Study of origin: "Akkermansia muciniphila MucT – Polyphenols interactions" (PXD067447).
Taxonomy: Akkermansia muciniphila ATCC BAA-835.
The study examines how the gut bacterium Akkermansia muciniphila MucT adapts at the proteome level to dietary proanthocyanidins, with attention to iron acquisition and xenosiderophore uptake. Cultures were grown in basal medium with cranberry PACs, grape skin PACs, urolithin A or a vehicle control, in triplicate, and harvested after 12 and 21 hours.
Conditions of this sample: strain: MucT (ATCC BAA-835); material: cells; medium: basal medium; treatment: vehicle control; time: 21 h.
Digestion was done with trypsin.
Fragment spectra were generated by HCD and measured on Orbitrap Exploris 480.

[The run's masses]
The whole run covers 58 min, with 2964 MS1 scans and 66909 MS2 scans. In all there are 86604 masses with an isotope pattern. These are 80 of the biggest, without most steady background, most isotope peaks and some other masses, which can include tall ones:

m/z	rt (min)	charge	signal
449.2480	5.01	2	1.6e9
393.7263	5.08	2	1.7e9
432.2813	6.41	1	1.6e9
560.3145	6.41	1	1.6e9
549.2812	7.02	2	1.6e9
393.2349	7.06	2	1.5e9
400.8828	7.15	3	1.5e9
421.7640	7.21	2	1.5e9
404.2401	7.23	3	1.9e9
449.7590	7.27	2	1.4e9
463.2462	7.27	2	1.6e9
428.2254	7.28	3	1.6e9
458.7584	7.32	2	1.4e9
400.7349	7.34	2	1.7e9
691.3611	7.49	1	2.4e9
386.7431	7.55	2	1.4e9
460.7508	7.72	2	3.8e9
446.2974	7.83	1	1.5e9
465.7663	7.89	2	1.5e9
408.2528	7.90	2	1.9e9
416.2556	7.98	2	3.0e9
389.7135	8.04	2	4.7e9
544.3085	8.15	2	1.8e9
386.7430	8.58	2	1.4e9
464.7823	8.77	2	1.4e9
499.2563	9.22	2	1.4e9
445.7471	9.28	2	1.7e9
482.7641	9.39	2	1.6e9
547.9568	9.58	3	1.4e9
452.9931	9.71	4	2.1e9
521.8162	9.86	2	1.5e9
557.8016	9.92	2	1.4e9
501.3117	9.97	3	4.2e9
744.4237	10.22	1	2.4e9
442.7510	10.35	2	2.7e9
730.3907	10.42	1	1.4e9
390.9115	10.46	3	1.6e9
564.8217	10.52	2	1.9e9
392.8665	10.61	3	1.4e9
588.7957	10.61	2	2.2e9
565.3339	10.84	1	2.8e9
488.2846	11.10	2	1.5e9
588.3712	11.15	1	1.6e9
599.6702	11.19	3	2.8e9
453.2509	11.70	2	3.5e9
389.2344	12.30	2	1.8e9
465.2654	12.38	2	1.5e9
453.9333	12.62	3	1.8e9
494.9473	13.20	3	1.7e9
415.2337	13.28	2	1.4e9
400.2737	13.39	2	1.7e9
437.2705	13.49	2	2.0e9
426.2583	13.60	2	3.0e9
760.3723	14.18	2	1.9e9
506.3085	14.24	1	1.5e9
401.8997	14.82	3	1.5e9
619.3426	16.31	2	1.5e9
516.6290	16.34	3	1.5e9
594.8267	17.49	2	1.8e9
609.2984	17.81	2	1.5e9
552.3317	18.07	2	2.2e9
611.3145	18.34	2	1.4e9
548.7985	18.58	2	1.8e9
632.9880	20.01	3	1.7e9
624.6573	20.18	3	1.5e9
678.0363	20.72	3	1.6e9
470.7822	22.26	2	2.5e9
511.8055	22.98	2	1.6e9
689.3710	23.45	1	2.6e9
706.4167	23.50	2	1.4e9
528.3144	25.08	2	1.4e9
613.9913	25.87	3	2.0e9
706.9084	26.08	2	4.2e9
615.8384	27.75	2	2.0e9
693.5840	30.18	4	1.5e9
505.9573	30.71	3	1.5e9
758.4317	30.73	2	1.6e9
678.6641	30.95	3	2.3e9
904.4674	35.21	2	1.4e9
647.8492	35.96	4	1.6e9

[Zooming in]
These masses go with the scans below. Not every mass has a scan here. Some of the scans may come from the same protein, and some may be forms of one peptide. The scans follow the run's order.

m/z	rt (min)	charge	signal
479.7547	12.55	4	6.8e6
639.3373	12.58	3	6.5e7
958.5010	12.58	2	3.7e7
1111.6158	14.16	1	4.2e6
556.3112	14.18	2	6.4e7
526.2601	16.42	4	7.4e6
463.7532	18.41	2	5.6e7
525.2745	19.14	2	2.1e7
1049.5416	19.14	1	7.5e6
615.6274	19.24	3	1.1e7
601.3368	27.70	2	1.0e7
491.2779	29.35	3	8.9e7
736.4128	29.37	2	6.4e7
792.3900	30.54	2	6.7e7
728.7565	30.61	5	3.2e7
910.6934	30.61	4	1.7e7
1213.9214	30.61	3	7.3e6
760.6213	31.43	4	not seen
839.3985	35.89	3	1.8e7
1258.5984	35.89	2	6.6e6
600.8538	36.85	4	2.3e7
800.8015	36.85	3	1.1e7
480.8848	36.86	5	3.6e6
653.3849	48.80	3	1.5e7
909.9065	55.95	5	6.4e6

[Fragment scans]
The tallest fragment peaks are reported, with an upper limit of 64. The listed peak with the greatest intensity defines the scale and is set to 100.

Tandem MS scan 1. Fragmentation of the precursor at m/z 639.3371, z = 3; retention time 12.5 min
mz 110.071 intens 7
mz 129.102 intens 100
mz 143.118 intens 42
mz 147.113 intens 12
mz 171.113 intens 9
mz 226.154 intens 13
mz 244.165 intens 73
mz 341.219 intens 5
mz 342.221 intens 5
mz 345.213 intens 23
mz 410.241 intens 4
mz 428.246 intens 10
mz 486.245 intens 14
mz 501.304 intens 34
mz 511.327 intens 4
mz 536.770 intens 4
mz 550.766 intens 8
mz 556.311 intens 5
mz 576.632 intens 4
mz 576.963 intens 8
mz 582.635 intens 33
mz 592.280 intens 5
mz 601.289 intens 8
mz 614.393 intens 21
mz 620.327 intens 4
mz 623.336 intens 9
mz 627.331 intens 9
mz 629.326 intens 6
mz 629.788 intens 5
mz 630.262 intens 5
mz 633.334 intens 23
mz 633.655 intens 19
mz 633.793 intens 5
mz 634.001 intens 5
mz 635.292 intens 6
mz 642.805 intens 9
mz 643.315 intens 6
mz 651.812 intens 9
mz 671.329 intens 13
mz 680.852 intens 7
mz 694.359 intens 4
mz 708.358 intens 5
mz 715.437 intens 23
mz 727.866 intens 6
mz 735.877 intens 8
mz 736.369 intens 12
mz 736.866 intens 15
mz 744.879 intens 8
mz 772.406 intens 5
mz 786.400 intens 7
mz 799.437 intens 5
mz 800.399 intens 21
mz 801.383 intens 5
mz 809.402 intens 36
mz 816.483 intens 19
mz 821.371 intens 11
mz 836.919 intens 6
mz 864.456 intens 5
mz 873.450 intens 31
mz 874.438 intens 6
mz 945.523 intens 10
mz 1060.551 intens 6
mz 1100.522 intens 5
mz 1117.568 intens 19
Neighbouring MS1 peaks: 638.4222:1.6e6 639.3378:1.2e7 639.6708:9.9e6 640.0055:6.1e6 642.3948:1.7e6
Interpretation: GLKEQDKGDETTLGVTPK
Reliability: very strong
Other possibilities: none in contention
From: Peptidase M16 domain protein (Amuc_0576, B2UPD6)
What each peak is:
| m/z | ion |
|---|---|
| 129.102 | y1-H2O+ |
| 143.118 | a2+ |
| 147.113 | y1+ |
| 171.113 | b2+ |
| 226.154 | y2-H2O+ |
| 244.165 | y2+ |
| 345.213 | y3+ |
| 410.241 | b4-H2O+ |
| 428.246 | b4+ |
| 486.245 | b9++ |
| 501.304 | y5+ |
| 550.766 | b10++ |
| 556.311 | b5+ |
| 582.635 | y16+++ |
| 592.280 | b11-H2O++ |
| 601.289 | b11++ |
| 614.393 | y6+ |
| 620.327 | y17+++ |
| 623.336 | y12++ |
| 633.334 | parent-H2O+++ |
| 633.655 | parent-NH3+++ |
| 642.805 | b12-H2O++ |
| 651.812 | b12++ |
| 671.329 | b6+ |
| 680.852 | y13++ |
| 708.358 | b13++ |
| 715.437 | y7+ |
| 727.866 | b14-H2O++ |
| 735.877 | y14-H2O++ |
| 736.369 | y14-NH3++ |
| 736.866 | b14++ |
| 744.879 | y14++ |
| 786.400 | b15++ |
| 799.437 | b7+ |
| 800.399 | y15-H2O++ |
| 809.402 | y15++ |
| 816.483 | y8+ |
| 836.919 | b16++ |
| 873.450 | y16++ |
| 945.523 | y9+ |
| 1060.551 | y10+ |
| 1100.522 | b10+ |
| 1117.568 | y11+ |

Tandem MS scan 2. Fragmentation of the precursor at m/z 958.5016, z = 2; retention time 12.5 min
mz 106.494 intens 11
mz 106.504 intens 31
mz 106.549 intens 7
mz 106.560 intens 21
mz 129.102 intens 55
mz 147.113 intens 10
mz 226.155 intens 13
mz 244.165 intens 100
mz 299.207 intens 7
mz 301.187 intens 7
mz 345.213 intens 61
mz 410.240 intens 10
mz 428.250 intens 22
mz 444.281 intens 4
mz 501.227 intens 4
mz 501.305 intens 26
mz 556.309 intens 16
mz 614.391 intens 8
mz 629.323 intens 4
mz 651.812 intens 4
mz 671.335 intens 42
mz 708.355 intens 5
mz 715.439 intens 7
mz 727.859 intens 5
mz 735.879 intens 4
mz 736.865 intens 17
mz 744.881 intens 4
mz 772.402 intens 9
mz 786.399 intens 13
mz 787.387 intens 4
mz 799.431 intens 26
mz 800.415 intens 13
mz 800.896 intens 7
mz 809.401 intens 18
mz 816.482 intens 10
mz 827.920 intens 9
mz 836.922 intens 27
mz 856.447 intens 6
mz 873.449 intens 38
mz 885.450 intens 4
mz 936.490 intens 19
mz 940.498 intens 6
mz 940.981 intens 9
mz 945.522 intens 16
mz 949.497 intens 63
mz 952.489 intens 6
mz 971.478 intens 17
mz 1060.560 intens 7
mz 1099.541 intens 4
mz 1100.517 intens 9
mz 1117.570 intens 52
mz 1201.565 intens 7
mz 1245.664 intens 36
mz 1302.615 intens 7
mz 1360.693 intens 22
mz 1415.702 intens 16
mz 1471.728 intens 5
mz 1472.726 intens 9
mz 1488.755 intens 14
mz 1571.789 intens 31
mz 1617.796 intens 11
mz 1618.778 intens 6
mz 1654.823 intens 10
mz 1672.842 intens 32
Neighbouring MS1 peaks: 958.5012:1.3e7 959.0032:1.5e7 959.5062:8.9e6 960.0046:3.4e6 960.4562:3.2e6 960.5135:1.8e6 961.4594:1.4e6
The same neutral mass as scan 1, in a different charge state and at about the same time. Shared peaks include scan 1's y7+, y8+, y9+, y10+, y11+, y14++, y15++ and y16++.
Interpretation: GLKEQDKGDETTLGVTPK
Reliability: very strong
Other possibilities: none in contention
From: Peptidase M16 domain protein (Amuc_0576, B2UPD6)
What each peak is:
| m/z | ion |
|---|---|
| 129.102 | y1-H2O+ |
| 147.113 | y1+ |
| 226.155 | y2-H2O+ |
| 244.165 | y2+ |
| 299.207 | b3+ |
| 345.213 | y3+ |
| 410.240 | b4-H2O+ |
| 428.250 | b4+ |
| 444.281 | y4+ |
| 501.227 | int. KEQD |
| 501.305 | y5+ |
| 556.309 | b5+ |
| 614.391 | y6+ |
| 651.812 | b12++ |
| 671.335 | b6+ |
| 708.355 | b13++ |
| 715.439 | y7+ |
| 727.859 | b14-H2O++ |
| 735.879 | y14-H2O++ |
| 736.865 | b14++ |
| 744.881 | y14++ |
| 786.399 | b15++ |
| 799.431 | b7+ |
| 800.896 | y15-NH3++ |
| 809.401 | y15++ |
| 816.482 | y8+ |
| 827.920 | b16-H2O++ |
| 836.922 | b16++ |
| 856.447 | b8+ |
| 873.449 | y16++ |
| 885.450 | b17++ |
| 945.522 | y9+ |
| 949.497 | parent-H2O++ |
| 971.478 | b9+ |
| 1060.560 | y10+ |
| 1100.517 | b10+ |
| 1117.570 | y11+ |
| 1201.565 | b11+ |
| 1245.664 | y12+ |
| 1302.615 | b12+ |
| 1360.693 | y13+ |
| 1415.702 | b13+ |
| 1471.728 | y14-NH3+ |
| 1472.726 | b14+ |
| 1488.755 | y14+ |
| 1571.789 | b15+ |
| 1617.796 | y15+ |
| 1654.823 | b16-H2O+ |
| 1672.842 | b16+ |

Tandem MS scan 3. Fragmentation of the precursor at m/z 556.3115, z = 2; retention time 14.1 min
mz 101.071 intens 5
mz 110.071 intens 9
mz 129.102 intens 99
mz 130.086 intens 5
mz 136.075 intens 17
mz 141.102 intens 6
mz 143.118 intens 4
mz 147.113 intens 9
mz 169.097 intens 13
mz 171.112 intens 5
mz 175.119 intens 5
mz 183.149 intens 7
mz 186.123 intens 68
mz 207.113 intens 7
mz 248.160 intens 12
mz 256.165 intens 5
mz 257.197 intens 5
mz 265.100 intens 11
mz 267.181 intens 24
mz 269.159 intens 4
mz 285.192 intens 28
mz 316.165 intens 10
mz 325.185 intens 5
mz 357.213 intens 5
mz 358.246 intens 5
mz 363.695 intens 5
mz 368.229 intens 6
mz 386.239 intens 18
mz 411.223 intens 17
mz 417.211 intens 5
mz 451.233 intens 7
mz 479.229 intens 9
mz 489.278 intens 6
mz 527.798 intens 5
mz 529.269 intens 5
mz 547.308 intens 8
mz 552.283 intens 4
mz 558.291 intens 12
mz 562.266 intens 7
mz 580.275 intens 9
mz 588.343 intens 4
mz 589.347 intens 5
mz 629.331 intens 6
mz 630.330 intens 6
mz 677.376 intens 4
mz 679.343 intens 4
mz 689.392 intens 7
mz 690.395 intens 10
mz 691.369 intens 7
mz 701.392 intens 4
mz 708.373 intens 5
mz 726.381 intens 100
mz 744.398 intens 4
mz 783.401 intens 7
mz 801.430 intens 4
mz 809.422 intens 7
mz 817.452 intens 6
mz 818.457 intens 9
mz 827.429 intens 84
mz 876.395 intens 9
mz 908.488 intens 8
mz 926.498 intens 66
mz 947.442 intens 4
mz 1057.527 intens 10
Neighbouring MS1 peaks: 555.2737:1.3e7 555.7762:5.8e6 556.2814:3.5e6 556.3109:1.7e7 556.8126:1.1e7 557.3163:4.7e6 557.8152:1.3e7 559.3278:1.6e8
Interpretation: GKVTPAFYTK
Reliability: very strong
Other possibilities: none in contention
From: Peptidase M16 domain protein (Amuc_0576, B2UPD6)
What each peak is:
| m/z | ion |
|---|---|
| 129.102 | y1-H2O+ |
| 130.086 | y1-NH3+ |
| 136.075 | imm(Y) |
| 147.113 | y1+ |
| 169.097 | b2-NH3+ |
| 186.123 | b2+ |
| 248.160 | y2+ |
| 257.197 | a3+ |
| 267.181 | b3-H2O+ |
| 285.192 | b3+ |
| 316.165 | int. PAF |
| 358.246 | a4+ |
| 363.695 | y6++ |
| 368.229 | b4-H2O+ |
| 386.239 | b4+ |
| 411.223 | y3+ |
| 417.211 | int. TPAF |
| 479.229 | int. PAFY |
| 527.798 | y9++ |
| 547.308 | parent-H2O++ |
| 558.291 | y4+ |
| 580.275 | int. PAFYT |
| 629.331 | y5+ |
| 701.392 | b7+ |
| 708.373 | y6-H2O+ |
| 726.381 | y6+ |
| 809.422 | y7-H2O+ |
| 827.429 | y7+ |
| 908.488 | y8-H2O+ |
| 926.498 | y8+ |

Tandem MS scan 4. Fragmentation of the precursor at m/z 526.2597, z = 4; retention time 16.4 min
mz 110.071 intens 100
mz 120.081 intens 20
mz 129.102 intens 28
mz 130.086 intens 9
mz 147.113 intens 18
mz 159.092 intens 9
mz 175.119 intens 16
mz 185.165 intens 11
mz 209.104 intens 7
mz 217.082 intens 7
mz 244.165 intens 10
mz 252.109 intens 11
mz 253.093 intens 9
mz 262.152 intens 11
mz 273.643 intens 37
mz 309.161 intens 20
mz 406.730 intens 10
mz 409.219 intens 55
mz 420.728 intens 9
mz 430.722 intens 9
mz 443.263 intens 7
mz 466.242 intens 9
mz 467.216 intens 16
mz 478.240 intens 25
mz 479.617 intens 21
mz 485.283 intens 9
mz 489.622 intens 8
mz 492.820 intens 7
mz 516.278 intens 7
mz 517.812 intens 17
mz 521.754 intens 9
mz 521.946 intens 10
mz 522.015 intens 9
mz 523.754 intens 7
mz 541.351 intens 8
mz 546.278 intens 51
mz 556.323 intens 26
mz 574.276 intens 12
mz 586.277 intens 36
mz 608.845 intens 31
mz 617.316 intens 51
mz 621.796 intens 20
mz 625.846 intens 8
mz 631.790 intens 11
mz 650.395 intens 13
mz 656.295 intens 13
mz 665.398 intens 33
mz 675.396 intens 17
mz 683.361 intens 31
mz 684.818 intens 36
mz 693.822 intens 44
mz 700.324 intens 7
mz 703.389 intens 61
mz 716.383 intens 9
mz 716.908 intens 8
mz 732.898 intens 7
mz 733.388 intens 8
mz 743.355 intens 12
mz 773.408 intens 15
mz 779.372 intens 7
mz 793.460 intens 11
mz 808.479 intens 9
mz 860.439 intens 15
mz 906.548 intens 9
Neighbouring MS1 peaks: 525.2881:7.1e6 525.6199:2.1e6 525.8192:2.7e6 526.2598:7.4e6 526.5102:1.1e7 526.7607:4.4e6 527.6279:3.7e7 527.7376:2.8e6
Interpretation: TRQVAFHDTDASGVAHFSR
Reliability: very strong
Other possibilities: none in contention
From: Thioesterase superfamily protein (Amuc_0310, B2UMU6)
What each peak is:
| m/z | ion |
|---|---|
| 110.071 | imm(H) |
| 120.081 | imm(F) |
| 175.119 | y1+ |
| 209.104 | int. AH |
| 217.082 | int. DT |
| 253.093 | int. HD |
| 262.152 | y2+ |
| 273.643 | y4++ |
| 309.161 | y5++ |
| 409.219 | y3+ |
| 420.728 | b7++ |
| 430.722 | y8++ |
| 466.242 | y9++ |
| 467.216 | y13+++ |
| 478.240 | b8++ |
| 485.283 | b4+ |
| 521.754 | parent-H2O++++ |
| 523.754 | y10++ |
| 546.278 | y4+ |
| 556.323 | b5+ |
| 574.276 | y11++ |
| 586.277 | b10++ |
| 617.316 | y5+ |
| 621.796 | b11++ |
| 631.790 | y12++ |
| 675.396 | a6+ |
| 684.818 | b13-H2O++ |
| 693.822 | b13++ |
| 700.324 | y13++ |
| 703.389 | b6+ |
| 716.383 | y6+ |
| 743.355 | b14++ |
| 773.408 | y7+ |
| 860.439 | y8+ |

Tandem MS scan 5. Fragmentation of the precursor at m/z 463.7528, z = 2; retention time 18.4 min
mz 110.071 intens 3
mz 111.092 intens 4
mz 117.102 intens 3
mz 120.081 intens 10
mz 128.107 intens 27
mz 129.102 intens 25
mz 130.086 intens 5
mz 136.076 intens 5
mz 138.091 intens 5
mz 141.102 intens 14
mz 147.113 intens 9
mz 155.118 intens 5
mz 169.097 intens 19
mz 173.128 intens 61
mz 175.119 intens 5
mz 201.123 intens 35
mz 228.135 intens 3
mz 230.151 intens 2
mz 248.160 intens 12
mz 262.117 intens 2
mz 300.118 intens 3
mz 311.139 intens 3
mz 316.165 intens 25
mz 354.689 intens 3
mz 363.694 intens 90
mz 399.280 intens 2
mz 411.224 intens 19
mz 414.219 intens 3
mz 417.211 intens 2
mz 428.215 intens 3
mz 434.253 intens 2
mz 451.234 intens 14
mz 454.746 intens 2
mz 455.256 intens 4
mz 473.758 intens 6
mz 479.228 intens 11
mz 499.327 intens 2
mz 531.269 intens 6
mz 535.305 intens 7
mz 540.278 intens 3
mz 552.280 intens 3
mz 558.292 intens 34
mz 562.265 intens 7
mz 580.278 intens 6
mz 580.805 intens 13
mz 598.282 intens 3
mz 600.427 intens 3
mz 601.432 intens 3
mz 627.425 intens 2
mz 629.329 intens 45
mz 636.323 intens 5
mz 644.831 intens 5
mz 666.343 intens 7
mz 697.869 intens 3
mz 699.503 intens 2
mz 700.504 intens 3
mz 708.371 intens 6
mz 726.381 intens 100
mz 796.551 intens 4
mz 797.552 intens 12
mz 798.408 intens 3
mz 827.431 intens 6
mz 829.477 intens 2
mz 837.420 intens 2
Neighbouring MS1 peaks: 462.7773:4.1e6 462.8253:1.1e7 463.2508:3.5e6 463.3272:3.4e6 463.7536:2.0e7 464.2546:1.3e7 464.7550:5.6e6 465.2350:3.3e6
Compared with scan 3, this peptide measures about 185.12 Da lighter. The peaks in common include scan 3's y1+, y2+, y3+, y4+, y5+, y6+, y6++ and y7+. Moved by the same mass: scan 3's b4+ to 201.123 (b2+ here).
Interpretation: VTPAFYTK
Reliability: very strong
Other possibilities: none in contention
From: Peptidase M16 domain protein (Amuc_0576, B2UPD6)
What each peak is:
| m/z | ion |
|---|---|
| 120.081 | imm(F) |
| 129.102 | y1-H2O+ |
| 130.086 | y1-NH3+ |
| 136.076 | imm(Y) |
| 141.102 | int. PA-CO |
| 147.113 | y1+ |
| 169.097 | int. PA |
| 173.128 | a2+ |
| 201.123 | b2+ |
| 230.151 | y2-H2O+ |
| 248.160 | y2+ |
| 311.139 | int. FY |
| 316.165 | int. PAF |
| 354.689 | y6-H2O++ |
| 363.694 | y6++ |
| 411.224 | y3+ |
| 414.219 | y7++ |
| 417.211 | int. TPAF |
| 454.746 | parent-H2O++ |
| 479.228 | int. PAFY |
| 540.278 | y4-H2O+ |
| 558.292 | y4+ |
| 580.278 | int. PAFYT |
| 629.329 | y5+ |
| 708.371 | y6-H2O+ |
| 726.381 | y6+ |
| 827.431 | y7+ |

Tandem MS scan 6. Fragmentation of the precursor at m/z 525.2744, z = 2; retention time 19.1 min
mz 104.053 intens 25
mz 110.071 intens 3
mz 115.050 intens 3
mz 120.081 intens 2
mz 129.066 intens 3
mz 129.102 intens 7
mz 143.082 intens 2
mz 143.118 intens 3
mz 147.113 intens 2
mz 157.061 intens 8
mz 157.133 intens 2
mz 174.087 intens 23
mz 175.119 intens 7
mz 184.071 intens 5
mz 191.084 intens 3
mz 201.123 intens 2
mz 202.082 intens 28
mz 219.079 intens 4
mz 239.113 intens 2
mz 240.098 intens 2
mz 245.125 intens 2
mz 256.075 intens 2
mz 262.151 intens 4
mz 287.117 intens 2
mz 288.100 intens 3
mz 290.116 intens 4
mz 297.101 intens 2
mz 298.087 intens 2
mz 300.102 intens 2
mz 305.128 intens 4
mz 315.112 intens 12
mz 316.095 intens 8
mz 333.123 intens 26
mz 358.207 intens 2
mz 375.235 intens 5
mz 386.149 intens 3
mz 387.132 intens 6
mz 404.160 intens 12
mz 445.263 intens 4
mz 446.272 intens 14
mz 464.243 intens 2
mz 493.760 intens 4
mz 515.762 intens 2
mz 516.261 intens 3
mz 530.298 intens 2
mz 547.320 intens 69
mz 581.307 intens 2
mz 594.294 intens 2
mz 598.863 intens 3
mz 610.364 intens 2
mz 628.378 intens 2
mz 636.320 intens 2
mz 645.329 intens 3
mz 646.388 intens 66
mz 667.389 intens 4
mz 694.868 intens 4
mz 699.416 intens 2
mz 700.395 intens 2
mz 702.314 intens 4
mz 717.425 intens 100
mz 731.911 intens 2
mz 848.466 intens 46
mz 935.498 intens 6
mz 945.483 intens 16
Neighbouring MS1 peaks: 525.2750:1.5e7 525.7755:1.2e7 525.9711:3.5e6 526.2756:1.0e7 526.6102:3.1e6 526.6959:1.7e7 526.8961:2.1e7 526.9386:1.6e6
Interpretation: NSMAVTALSR
Reliability: very strong
Other possibilities: none in contention
From: Peptidase M16 domain protein (Amuc_0576, B2UPD6)
What each peak is:
| m/z | ion |
|---|---|
| 104.053 | imm(M) |
| 174.087 | a2+ |
| 175.119 | y1+ |
| 184.071 | b2-H2O+ |
| 191.084 | int. SM-CO |
| 201.123 | int. VT |
| 202.082 | b2+ |
| 219.079 | int. SM |
| 245.125 | y2-NH3+ |
| 262.151 | y2+ |
| 290.116 | int. SMA |
| 305.128 | a3+ |
| 315.112 | b3-H2O+ |
| 316.095 | b3-NH3+ |
| 333.123 | b3+ |
| 358.207 | y3-NH3+ |
| 375.235 | y3+ |
| 386.149 | b4-H2O+ |
| 387.132 | b4-NH3+ |
| 404.160 | b4+ |
| 446.272 | y4+ |
| 530.298 | y5-NH3+ |
| 547.320 | y5+ |
| 628.378 | y6-H2O+ |
| 646.388 | y6+ |
| 699.416 | y7-H2O+ |
| 700.395 | y7-NH3+ |
| 717.425 | y7+ |
| 848.466 | y8+ |
| 935.498 | y9+ |

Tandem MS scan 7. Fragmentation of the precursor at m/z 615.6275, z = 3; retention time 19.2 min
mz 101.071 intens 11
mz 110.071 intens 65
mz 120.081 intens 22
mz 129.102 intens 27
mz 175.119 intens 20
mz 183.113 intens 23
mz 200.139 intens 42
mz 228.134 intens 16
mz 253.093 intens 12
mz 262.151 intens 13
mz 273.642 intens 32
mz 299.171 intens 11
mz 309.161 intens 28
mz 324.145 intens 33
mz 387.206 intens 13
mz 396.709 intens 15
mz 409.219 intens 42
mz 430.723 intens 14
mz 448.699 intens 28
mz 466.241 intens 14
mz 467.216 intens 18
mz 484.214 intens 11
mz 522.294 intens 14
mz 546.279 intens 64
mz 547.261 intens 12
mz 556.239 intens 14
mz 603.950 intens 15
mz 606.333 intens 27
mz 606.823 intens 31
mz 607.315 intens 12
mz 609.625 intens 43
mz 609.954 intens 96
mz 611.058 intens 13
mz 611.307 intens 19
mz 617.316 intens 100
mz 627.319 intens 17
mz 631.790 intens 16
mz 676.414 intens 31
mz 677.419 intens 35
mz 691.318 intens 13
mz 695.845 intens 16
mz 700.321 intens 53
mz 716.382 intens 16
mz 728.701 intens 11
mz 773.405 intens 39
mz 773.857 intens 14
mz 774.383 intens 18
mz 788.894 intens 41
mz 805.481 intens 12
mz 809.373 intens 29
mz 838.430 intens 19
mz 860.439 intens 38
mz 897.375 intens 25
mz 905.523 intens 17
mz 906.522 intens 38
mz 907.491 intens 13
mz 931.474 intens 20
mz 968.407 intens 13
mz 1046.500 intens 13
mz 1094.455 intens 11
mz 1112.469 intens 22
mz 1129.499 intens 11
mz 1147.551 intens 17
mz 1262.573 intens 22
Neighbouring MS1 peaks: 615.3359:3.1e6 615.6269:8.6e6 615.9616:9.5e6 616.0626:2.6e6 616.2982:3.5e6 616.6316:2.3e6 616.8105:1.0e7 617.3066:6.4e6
Relative to scan 4, this peptide measures about 257.15 Da lighter. The peaks in common include that scan's y5++, y6+, y7+, y8+, y8++, y9++, y12++ and y13++. Shifted by that mass: scan 4's b4+ to 228.134 (b2+ here), b5+ to 299.171 (b3+ here).
Interpretation: QVAFHDTDASGVAHFSR
Reliability: very strong
Other possibilities: none in contention
From: Thioesterase superfamily protein (Amuc_0310, B2UMU6)
What each peak is:
| m/z | ion |
|---|---|
| 101.071 | a1+ |
| 110.071 | imm(H) |
| 120.081 | imm(F) |
| 175.119 | y1+ |
| 200.139 | a2+ |
| 228.134 | b2+ |
| 253.093 | int. HD |
| 262.151 | y2+ |
| 273.642 | y4++ |
| 299.171 | b3+ |
| 309.161 | y5++ |
| 387.206 | y7++ |
| 409.219 | y3+ |
| 430.723 | y8++ |
| 448.699 | b8-H2O++ |
| 466.241 | y9++ |
| 484.214 | b9-H2O++ |
| 546.279 | y4+ |
| 556.239 | b11-H2O++ |
| 609.625 | parent-H2O+++ |
| 609.954 | parent-NH3+++ |
| 617.316 | y5+ |
| 631.790 | y12++ |
| 691.318 | y13-H2O++ |
| 700.321 | y13++ |
| 716.382 | y6+ |
| 773.405 | y7+ |
| 773.857 | y14++ |
| 809.373 | y15++ |
| 860.439 | y8+ |
| 897.375 | b8-NH3+ |
| 931.474 | y9+ |
| 968.407 | b9-NH3+ |
| 1046.500 | y10+ |
| 1112.469 | b11-NH3+ |
| 1129.499 | b11+ |
| 1147.551 | y11+ |
| 1262.573 | y12+ |

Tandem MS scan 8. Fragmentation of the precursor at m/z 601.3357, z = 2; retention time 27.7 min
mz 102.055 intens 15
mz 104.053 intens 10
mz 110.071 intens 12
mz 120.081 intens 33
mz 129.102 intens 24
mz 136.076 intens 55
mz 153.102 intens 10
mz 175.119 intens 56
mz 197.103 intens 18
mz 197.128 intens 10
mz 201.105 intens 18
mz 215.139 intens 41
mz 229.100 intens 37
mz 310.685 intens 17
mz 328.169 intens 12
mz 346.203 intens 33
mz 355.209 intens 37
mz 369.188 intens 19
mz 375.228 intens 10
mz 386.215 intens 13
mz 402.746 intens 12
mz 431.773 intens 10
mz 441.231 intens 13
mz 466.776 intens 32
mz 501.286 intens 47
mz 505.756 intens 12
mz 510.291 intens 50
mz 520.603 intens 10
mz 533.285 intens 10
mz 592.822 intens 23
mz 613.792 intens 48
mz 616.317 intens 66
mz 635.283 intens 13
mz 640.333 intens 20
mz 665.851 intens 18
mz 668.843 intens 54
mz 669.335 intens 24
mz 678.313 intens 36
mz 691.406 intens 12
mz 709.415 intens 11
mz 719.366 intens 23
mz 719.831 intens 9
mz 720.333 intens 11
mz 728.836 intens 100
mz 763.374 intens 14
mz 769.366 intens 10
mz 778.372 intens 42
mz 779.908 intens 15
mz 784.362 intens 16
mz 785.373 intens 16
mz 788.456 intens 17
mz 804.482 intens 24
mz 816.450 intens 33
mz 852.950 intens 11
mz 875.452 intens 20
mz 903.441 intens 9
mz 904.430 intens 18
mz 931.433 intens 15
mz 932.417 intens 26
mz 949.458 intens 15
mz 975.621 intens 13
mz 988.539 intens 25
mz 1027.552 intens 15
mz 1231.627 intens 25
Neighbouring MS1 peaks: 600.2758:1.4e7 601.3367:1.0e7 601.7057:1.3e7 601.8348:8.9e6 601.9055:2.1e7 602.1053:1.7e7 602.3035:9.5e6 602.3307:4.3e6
Interpretation: GRLGVWFPNR
Reliability: very strong
Other possibilities: none in contention
From: Peptidase M16 domain protein (Amuc_0576, B2UPD6)
What each peak is:
| m/z | ion |
|---|---|
| 120.081 | imm(F) |
| 175.119 | y1+ |
| 197.103 | b2-NH3+ |
| 369.188 | y3-NH3+ |
| 386.215 | y3+ |
| 533.285 | y4+ |
| 592.822 | parent-NH3++ |
| 719.366 | y5+ |
| 788.456 | a7+ |
| 816.450 | b7+ |
| 875.452 | y7+ |
| 988.539 | y8+ |
| 1027.552 | b9+ |
Likely also present: EIPMVPGKWKMDVDR [z=3] - y5+ 635.283, y6+ 763.374, y7+ 949.458, y10+ 1231.627

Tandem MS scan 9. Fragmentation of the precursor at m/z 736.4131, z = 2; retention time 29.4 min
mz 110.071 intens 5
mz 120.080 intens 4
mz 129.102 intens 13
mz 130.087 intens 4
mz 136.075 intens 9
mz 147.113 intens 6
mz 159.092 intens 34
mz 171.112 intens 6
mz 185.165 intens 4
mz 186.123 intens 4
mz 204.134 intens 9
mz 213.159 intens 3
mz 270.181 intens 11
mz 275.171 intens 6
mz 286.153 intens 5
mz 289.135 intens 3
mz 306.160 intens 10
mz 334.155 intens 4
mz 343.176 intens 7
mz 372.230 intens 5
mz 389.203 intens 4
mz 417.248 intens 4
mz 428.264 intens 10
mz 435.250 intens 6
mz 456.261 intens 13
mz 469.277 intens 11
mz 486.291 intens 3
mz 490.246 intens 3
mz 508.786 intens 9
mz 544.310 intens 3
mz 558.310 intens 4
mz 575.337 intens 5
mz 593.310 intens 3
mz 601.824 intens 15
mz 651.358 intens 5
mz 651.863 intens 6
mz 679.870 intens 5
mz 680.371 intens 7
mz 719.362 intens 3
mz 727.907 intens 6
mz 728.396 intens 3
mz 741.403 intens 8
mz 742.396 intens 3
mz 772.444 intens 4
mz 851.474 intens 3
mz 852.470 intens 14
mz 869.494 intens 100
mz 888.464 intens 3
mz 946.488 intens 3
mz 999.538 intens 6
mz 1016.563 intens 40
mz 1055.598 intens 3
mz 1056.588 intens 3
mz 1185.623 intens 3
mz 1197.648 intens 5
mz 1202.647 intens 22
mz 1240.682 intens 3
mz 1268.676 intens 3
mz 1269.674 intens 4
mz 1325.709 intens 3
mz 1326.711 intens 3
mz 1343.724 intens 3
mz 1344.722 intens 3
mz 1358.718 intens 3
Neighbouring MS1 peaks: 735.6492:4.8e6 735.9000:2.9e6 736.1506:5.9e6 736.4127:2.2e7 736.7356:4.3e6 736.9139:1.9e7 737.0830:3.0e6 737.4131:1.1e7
Interpretation: LGVWFPNRINAGK
Reliability: very strong
Other possibilities: none in contention
From: Peptidase M16 domain protein (Amuc_0576, B2UPD6)
What each peak is:
| m/z | ion |
|---|---|
| 120.080 | imm(F) |
| 129.102 | y1-H2O+ |
| 130.087 | y1-NH3+ |
| 147.113 | y1+ |
| 159.092 | imm(W) |
| 171.112 | b2+ |
| 186.123 | y2-H2O+ |
| 204.134 | y2+ |
| 270.181 | b3+ |
| 275.171 | y3+ |
| 286.153 | int. VW |
| 306.160 | int. WF-CO |
| 334.155 | int. WF |
| 343.176 | int. GVW |
| 428.264 | a4+ |
| 435.250 | y8++ |
| 456.261 | b4+ |
| 490.246 | int. GVWF |
| 508.786 | y9++ |
| 593.310 | y10-NH3++ |
| 601.824 | y10++ |
| 651.358 | y11++ |
| 651.863 | y11++ isotope |
| 679.870 | y12++ |
| 680.371 | y12++ isotope |
| 772.444 | y7+ |
| 852.470 | y8-NH3+ |
| 869.494 | y8+ |
| 999.538 | y9-NH3+ |
| 1016.563 | y9+ |
| 1185.623 | y10-NH3+ |
| 1197.648 | b10+ |
| 1202.647 | y10+ |
| 1325.709 | b12+ |
| 1326.711 | b12+ isotope |

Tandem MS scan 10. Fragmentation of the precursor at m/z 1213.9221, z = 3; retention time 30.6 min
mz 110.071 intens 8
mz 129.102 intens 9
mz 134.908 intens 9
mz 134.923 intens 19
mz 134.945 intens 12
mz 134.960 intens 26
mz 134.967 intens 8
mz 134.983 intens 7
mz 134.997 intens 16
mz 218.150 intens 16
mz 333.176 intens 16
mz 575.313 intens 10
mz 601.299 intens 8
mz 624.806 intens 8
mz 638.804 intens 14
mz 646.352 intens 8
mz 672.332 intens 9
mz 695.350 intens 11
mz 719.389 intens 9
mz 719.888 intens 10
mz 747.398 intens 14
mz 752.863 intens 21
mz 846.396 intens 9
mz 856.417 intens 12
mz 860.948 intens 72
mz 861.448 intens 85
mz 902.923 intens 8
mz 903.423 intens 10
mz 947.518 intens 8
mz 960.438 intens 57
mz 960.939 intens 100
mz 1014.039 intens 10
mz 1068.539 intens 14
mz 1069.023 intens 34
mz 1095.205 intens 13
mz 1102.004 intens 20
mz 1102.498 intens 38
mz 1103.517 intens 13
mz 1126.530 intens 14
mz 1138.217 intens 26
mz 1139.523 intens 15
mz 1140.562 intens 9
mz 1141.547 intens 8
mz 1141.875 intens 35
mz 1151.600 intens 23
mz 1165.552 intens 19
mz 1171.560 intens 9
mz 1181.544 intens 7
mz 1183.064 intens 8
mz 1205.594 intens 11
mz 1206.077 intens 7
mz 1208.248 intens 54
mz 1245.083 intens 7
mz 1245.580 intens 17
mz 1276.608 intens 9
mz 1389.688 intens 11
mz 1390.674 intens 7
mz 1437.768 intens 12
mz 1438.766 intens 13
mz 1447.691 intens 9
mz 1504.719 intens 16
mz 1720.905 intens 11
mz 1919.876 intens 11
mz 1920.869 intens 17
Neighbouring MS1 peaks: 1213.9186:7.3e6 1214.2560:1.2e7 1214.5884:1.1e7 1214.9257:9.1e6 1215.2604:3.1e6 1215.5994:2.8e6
Interpretation: LDESRAPSPWHIDWNDPADASKGFTVTANKDAK
Reliability: very strong
Other possibilities: none in contention
From: Peptidase M16 domain protein (Amuc_0576, B2UPD6)
What each peak is:
| m/z | ion |
|---|---|
| 110.071 | imm(H) |
| 129.102 | y1-H2O+ |
| 218.150 | y2+ |
| 333.176 | y3+ |
| 575.313 | y5+ |
| 601.299 | b5+ |
| 638.804 | b11++ |
| 646.352 | y6+ |
| 672.332 | b6+ |
| 695.350 | b12++ |
| 719.389 | y14++ |
| 719.888 | y14++ isotope |
| 747.398 | y7+ |
| 752.863 | b13++ |
| 856.417 | b8+ |
| 860.948 | y17++ |
| 861.448 | y17++ isotope |
| 902.923 | b15++ |
| 903.423 | b15++ isotope |
| 947.518 | y9+ |
| 960.438 | b16++ |
| 960.939 | b16++ isotope |
| 1102.004 | b19++ |
| 1102.498 | b19++ isotope |
| 1151.600 | y11+ |
| 1208.248 | parent-NH3+++ |
| 1245.083 | b22++ |
| 1245.580 | b22++ isotope |
| 1276.608 | b11+ |
| 1389.688 | b12+ |
| 1437.768 | y14+ |
| 1438.766 | y14+ isotope |
| 1504.719 | b13+ |
| 1720.905 | y17+ |
| 1919.876 | b16+ |
| 1920.869 | b16+ isotope |

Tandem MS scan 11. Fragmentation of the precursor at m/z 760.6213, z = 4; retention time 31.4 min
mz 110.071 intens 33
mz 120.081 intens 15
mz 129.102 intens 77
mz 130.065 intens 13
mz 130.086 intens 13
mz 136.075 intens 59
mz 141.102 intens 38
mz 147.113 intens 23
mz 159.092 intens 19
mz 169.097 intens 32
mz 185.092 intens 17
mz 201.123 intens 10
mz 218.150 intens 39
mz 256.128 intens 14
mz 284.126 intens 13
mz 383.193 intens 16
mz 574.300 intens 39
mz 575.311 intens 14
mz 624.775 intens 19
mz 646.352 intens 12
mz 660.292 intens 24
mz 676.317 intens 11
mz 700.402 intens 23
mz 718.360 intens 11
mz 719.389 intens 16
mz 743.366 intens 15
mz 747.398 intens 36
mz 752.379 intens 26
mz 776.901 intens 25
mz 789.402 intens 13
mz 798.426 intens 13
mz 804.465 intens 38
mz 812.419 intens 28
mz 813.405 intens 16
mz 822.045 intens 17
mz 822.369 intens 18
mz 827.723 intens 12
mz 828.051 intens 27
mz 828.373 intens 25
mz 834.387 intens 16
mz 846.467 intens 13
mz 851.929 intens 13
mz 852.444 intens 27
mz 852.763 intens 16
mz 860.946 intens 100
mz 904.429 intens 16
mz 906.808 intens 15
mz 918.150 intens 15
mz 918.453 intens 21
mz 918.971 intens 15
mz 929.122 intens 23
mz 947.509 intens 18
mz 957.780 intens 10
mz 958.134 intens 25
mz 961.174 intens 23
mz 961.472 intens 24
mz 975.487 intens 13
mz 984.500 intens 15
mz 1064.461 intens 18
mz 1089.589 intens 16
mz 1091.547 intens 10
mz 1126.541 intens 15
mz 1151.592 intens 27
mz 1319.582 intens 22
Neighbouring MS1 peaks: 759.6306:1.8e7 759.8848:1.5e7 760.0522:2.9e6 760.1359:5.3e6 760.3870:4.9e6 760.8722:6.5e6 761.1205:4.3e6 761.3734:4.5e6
Compared with scan 10, this peptide measures about 600.29 Da lighter. Shared peaks include scan 10's y2+, y5+, y6+, y7+, y9+, y11+, y14++ and y17++. Moved by the same mass: that scan's b8+ to 256.128 (b3+ here), b11+ to 676.317 (b6+ here), b12+ to 789.402 (b7+ here), b13+ to 904.429 (b8+ here), b16+ to 1319.582 (b11+ here).
Interpretation: APSPWHIDWNDPADASKGFTVTANKDAK
Reliability: very strong
Other possibilities: none in contention
From: Peptidase M16 domain protein (Amuc_0576, B2UPD6)
What each peak is:
| m/z | ion |
|---|---|
| 110.071 | imm(H) |
| 120.081 | imm(F) |
| 129.102 | y1-H2O+ |
| 130.086 | y1-NH3+ |
| 141.102 | a2+ |
| 147.113 | y1+ |
| 159.092 | imm(W) |
| 169.097 | b2+ |
| 185.092 | int. PS |
| 201.123 | y2-NH3+ |
| 218.150 | y2+ |
| 256.128 | b3+ |
| 284.126 | int. DPA |
| 574.300 | y17+++ |
| 575.311 | y5+ |
| 646.352 | y6+ |
| 660.292 | b11++ |
| 676.317 | b6+ |
| 718.360 | int. PSPWHI |
| 719.389 | y14++ |
| 747.398 | y7+ |
| 776.901 | y15++ |
| 789.402 | b7+ |
| 812.419 | y16++ |
| 828.373 | b15-H2O++ |
| 846.467 | y8+ |
| 851.929 | y17-H2O++ |
| 852.444 | y17-NH3++ |
| 860.946 | y17++ |
| 904.429 | b8+ |
| 918.453 | y18++ |
| 947.509 | y9+ |
| 957.780 | y26+++ |
| 975.487 | y19++ |
| 1151.592 | y11+ |
| 1319.582 | b11+ |

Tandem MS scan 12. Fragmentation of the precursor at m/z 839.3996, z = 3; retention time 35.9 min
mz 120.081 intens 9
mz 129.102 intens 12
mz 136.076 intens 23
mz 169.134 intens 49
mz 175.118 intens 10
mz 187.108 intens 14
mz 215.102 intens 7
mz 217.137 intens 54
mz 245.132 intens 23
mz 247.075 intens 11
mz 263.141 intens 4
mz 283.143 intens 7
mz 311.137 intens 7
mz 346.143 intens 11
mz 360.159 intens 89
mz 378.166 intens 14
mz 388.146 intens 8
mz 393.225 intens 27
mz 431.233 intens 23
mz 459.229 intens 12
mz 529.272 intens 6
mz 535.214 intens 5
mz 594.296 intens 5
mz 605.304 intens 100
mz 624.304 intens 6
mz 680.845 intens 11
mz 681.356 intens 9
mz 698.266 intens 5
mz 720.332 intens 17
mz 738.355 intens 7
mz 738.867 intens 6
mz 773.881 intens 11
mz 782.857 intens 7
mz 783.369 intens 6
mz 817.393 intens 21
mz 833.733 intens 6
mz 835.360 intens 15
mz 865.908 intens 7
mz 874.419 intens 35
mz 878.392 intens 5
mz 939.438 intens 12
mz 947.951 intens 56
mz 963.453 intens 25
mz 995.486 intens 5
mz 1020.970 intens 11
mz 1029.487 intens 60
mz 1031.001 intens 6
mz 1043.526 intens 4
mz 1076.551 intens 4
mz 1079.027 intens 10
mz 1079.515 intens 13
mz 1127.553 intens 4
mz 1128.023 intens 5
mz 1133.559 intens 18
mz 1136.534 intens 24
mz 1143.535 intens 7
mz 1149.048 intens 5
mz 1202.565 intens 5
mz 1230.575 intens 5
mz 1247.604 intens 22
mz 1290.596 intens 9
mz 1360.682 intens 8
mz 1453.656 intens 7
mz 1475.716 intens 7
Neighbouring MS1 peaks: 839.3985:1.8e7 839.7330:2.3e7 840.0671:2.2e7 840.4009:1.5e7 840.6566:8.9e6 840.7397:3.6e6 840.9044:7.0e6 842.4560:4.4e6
Interpretation: LMDVYFNSADINGIKDDPDFAR
Reliability: very strong
Other possibilities: none in contention
From: Peptidase M16 domain protein (Amuc_0576, B2UPD6)
What each peak is:
| m/z | ion |
|---|---|
| 120.081 | imm(F) |
| 136.076 | imm(Y) |
| 175.118 | y1+ |
| 187.108 | int. DV-CO |
| 215.102 | int. DV |
| 217.137 | a2+ |
| 245.132 | b2+ |
| 247.075 | int. MD |
| 263.141 | int. VY |
| 283.143 | int. YF-CO |
| 311.137 | int. YF |
| 346.143 | int. MDV |
| 360.159 | b3+ |
| 378.166 | int. DVY |
| 388.146 | int. NSAD |
| 393.225 | y3+ |
| 431.233 | a4+ |
| 459.229 | b4+ |
| 605.304 | y5+ |
| 624.304 | y11++ |
| 680.845 | y12++ |
| 720.332 | y6+ |
| 738.355 | y13++ |
| 773.881 | y14++ |
| 817.393 | y15++ |
| 835.360 | y7+ |
| 865.908 | y16-NH3++ |
| 874.419 | y16++ |
| 939.438 | y17-NH3++ |
| 947.951 | y17++ |
| 963.453 | y8+ |
| 1020.970 | y18-NH3++ |
| 1029.487 | y18++ |
| 1076.551 | y9+ |
| 1079.027 | y19++ |
| 1128.023 | y20-NH3++ |
| 1133.559 | y10+ |
| 1136.534 | y20++ |
| 1230.575 | y11-NH3+ |
| 1247.604 | y11+ |
| 1360.682 | y12+ |
| 1475.716 | y13+ |

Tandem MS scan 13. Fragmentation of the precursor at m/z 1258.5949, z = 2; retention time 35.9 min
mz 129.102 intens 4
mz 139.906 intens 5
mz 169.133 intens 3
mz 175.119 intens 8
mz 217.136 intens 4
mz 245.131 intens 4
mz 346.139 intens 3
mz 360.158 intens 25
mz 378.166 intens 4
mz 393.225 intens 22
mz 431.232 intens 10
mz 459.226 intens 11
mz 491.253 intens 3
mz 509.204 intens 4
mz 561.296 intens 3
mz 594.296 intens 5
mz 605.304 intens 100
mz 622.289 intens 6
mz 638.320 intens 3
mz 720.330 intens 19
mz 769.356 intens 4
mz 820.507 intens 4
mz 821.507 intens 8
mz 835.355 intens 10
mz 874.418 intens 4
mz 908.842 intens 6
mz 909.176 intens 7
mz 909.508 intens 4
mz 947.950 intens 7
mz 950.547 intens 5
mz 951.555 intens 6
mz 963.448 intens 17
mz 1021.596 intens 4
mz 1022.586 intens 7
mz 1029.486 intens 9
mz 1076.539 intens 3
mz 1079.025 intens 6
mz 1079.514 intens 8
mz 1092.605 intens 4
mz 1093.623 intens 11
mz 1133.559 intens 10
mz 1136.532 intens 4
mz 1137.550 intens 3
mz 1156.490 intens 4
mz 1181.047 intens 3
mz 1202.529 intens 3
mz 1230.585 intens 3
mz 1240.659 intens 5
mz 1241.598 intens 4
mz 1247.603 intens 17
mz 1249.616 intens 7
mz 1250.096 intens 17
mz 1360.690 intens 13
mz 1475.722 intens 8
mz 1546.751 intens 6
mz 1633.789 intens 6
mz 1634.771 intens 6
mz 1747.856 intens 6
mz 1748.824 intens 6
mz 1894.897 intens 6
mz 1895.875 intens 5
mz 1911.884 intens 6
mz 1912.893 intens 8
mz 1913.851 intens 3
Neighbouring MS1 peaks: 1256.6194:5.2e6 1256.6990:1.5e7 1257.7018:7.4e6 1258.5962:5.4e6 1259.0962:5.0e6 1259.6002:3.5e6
Same neutral mass as scan 12, at another charge and at about the same time. The peaks in common include scan 12's y11+, y12+, y13+, y16++, y17++, y18++, y19++ and y20++.
Interpretation: LMDVYFNSADINGIKDDPDFAR
Reliability: very strong
Other possibilities: none in contention
From: Peptidase M16 domain protein (Amuc_0576, B2UPD6)
What each peak is:
| m/z | ion |
|---|---|
| 175.119 | y1+ |
| 217.136 | a2+ |
| 245.131 | b2+ |
| 360.158 | b3+ |
| 378.166 | int. DVY |
| 393.225 | y3+ |
| 431.232 | a4+ |
| 459.226 | b4+ |
| 509.204 | int. MDVY |
| 594.296 | a5+ |
| 605.304 | y5+ |
| 622.289 | b5+ |
| 720.330 | y6+ |
| 769.356 | b6+ |
| 835.355 | y7+ |
| 874.418 | y16++ |
| 947.950 | y17++ |
| 963.448 | y8+ |
| 1029.486 | y18++ |
| 1076.539 | y9+ |
| 1079.025 | y19++ |
| 1133.559 | y10+ |
| 1136.532 | y20++ |
| 1156.490 | b10+ |
| 1230.585 | y11-NH3+ |
| 1247.603 | y11+ |
| 1250.096 | parent-NH3++ |
| 1360.690 | y12+ |
| 1475.722 | y13+ |
| 1546.751 | y14+ |
| 1633.789 | y15+ |
| 1894.897 | y17+ |
| 1911.884 | b17+ |
| 1912.893 | b17+ isotope |

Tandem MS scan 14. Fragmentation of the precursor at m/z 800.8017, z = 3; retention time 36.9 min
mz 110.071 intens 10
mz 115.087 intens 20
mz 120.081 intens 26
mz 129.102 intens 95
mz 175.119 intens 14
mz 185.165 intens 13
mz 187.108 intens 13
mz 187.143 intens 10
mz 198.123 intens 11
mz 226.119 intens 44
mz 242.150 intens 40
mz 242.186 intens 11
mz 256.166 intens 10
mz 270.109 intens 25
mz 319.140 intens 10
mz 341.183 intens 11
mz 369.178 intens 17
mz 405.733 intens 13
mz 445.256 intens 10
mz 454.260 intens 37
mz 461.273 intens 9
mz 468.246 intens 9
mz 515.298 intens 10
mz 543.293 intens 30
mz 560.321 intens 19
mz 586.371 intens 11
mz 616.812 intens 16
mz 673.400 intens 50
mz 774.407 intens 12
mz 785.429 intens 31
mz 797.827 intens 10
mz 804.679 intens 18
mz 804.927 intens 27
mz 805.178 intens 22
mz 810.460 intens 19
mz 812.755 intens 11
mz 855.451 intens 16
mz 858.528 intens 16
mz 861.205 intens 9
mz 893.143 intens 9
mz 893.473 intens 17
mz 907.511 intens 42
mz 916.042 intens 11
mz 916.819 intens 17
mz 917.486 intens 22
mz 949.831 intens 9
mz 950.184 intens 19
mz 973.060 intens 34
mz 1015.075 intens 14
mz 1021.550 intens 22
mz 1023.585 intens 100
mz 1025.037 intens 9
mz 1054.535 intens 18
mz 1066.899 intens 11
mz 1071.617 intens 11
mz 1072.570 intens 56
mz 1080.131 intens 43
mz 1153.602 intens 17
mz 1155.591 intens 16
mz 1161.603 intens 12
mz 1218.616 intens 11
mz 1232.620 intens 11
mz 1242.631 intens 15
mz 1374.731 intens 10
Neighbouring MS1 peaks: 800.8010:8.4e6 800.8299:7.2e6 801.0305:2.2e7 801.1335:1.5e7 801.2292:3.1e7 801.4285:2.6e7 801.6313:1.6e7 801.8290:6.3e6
Interpretation: AGLLTNDFLLLRELELKKGEK
Reliability: strong
Other possibilities: none in contention
From: Peptidase M16 domain protein (Amuc_0576, B2UPD6)
What each peak is:
| m/z | ion |
|---|---|
| 120.081 | imm(F) |
| 129.102 | y1-H2O+ |
| 242.150 | b3+ |
| 461.273 | y4+ |
| 858.528 | y14++ |
| 916.042 | y15++ |
| 973.060 | y16++ |
| 1015.075 | y17-NH3++ |
| 1023.585 | y17++ |
| 1071.617 | y18-NH3++ |
| 1080.131 | y18++ |

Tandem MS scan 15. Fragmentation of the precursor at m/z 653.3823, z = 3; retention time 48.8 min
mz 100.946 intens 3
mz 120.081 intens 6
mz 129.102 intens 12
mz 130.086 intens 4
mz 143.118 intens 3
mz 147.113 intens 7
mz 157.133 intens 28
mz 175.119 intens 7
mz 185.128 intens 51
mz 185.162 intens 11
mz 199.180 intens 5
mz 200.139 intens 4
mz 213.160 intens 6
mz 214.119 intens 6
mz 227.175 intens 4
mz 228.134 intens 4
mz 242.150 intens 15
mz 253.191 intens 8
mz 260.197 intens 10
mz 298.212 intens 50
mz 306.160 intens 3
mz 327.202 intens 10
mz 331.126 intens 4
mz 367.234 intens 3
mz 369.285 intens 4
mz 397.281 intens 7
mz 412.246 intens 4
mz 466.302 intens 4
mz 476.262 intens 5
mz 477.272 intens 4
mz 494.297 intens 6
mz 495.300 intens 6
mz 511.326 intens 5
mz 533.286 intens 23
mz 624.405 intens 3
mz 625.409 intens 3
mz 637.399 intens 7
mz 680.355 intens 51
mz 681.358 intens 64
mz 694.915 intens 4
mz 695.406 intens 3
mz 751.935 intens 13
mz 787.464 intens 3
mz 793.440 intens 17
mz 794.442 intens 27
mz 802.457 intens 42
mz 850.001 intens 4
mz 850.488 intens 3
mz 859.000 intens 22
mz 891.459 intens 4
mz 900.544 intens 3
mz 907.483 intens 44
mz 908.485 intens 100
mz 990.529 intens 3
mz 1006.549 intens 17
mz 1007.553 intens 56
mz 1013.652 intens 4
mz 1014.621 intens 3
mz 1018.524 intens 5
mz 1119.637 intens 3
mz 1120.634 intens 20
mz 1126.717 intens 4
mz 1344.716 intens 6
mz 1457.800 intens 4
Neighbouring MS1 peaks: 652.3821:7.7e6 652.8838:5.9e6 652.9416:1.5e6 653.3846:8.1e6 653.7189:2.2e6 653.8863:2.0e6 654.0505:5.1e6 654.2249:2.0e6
Against scan 14, this peptide measures about 442.26 Da lighter. Recurring here: that scan's b3+. Moved by the same mass, divided by the ion's charge: that scan's y14++ to 637.399 (y10++ here), y15++ to 694.915 (y11++ here), y16++ to 751.935 (y12++ here), y17++ to 802.457 (y13++ here), y18++ to 859.000 (y14++ here).
Interpretation: AGLLTNDFLLLRELELK
Reliability: very strong
Other possibilities: none in contention
From: Peptidase M16 domain protein (Amuc_0576, B2UPD6)
What each peak is:
| m/z | ion |
|---|---|
| 120.081 | imm(F) |
| 129.102 | y1-H2O+ |
| 130.086 | y1-NH3+ |
| 147.113 | y1+ |
| 242.150 | b3+ |
| 260.197 | y2+ |
| 637.399 | y10++ |
| 694.915 | y11++ |
| 751.935 | y12++ |
| 787.464 | y6+ |
| 802.457 | y13++ |
| 850.001 | y14-H2O++ |
| 850.488 | y14-NH3++ |
| 859.000 | y14++ |
| 900.544 | y7+ |
| 1126.717 | y9+ |
Likely also present: ALLVNIFGGIMR [z=2] - y1+ 175.119, b2+ 185.128, b3+ 298.212, y2+ 306.160, b4+ 397.281, y4+ 476.262, b5+ 511.326, y5+ 533.286, b6+ 624.405, y6+ 680.355, y7+ 793.440, y8+ 907.483, y9+ 1006.549, y10+ 1119.637

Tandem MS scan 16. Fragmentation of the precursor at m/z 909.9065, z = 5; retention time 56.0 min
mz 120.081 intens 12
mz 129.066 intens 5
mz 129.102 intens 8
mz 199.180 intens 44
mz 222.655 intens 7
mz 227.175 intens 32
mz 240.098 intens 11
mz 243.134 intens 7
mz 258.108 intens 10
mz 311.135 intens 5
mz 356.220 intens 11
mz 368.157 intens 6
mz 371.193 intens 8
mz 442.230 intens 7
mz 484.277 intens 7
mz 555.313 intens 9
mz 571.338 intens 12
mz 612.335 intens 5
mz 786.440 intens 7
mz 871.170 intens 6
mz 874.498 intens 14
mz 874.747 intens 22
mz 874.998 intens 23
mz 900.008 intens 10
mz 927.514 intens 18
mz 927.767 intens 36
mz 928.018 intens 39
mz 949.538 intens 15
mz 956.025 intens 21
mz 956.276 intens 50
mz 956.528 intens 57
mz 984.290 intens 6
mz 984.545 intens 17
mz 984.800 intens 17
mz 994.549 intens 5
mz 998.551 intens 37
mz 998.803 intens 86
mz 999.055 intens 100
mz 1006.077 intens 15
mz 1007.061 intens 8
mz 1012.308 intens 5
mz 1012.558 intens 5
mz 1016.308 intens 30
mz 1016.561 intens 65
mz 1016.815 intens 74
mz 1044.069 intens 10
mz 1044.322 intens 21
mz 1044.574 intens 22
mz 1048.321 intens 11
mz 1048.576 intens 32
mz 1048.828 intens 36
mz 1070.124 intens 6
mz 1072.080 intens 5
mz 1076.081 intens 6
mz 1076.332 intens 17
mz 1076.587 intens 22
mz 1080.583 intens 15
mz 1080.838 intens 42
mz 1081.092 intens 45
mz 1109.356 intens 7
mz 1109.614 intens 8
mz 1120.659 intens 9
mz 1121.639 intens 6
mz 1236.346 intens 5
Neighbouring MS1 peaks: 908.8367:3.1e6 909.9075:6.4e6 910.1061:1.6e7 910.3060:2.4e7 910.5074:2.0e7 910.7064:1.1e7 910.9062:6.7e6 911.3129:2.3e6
Interpretation: unknown

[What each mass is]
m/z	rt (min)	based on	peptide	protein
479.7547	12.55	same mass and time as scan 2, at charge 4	GLKEQDKGDETTLGVTPK	Peptidase M16 domain protein (B2UPD6)
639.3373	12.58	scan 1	GLKEQDKGDETTLGVTPK	Peptidase M16 domain protein (B2UPD6)
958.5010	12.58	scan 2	GLKEQDKGDETTLGVTPK	Peptidase M16 domain protein (B2UPD6)
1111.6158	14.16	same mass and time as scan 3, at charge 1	GKVTPAFYTK	Peptidase M16 domain protein (B2UPD6)
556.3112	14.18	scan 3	GKVTPAFYTK	Peptidase M16 domain protein (B2UPD6)
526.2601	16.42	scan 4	TRQVAFHDTDASGVAHFSR	Thioesterase superfamily protein (B2UMU6)
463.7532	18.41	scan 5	VTPAFYTK	Peptidase M16 domain protein (B2UPD6)
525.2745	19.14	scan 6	NSMAVTALSR	Peptidase M16 domain protein (B2UPD6)
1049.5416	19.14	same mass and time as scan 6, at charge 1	NSMAVTALSR	Peptidase M16 domain protein (B2UPD6)
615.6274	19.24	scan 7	QVAFHDTDASGVAHFSR	Thioesterase superfamily protein (B2UMU6)
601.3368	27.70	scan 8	GRLGVWFPNR	Peptidase M16 domain protein (B2UPD6)
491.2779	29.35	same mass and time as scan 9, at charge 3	LGVWFPNRINAGK	Peptidase M16 domain protein (B2UPD6)
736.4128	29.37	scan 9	LGVWFPNRINAGK	Peptidase M16 domain protein (B2UPD6)
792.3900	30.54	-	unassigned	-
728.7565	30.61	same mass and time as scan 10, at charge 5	LDESRAPSPWHIDWNDPADASKGFTVTANKDAK	Peptidase M16 domain protein (B2UPD6)
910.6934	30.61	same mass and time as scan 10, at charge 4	LDESRAPSPWHIDWNDPADASKGFTVTANKDAK	Peptidase M16 domain protein (B2UPD6)
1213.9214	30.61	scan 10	LDESRAPSPWHIDWNDPADASKGFTVTANKDAK	Peptidase M16 domain protein (B2UPD6)
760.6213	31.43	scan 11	APSPWHIDWNDPADASKGFTVTANKDAK	Peptidase M16 domain protein (B2UPD6)
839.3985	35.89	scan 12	LMDVYFNSADINGIKDDPDFAR	Peptidase M16 domain protein (B2UPD6)
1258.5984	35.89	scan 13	LMDVYFNSADINGIKDDPDFAR	Peptidase M16 domain protein (B2UPD6)
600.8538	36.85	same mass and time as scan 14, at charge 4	AGLLTNDFLLLRELELKKGEK	Peptidase M16 domain protein (B2UPD6)
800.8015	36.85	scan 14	AGLLTNDFLLLRELELKKGEK	Peptidase M16 domain protein (B2UPD6)
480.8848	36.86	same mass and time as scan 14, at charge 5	AGLLTNDFLLLRELELKKGEK	Peptidase M16 domain protein (B2UPD6)
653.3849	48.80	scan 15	AGLLTNDFLLLRELELK	Peptidase M16 domain protein (B2UPD6)
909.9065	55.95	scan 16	unassigned	-

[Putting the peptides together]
- Scans 1, 2, 3, 5, 6, 8, 9, 10, 11, 12, 13, 14 and 15: 11 peptides of Peptidase M16 domain protein (Amuc_0576, B2UPD6). These scans cover residues 1101-1128, 1232-1241, 1298-1319, 1354-1401 and 1416-1436 of its 1442 residues.
- Scans 4 and 7: 2 peptides of Thioesterase superfamily protein (Amuc_0310, B2UMU6). These scans cover residues 6-24 of its 136 residues.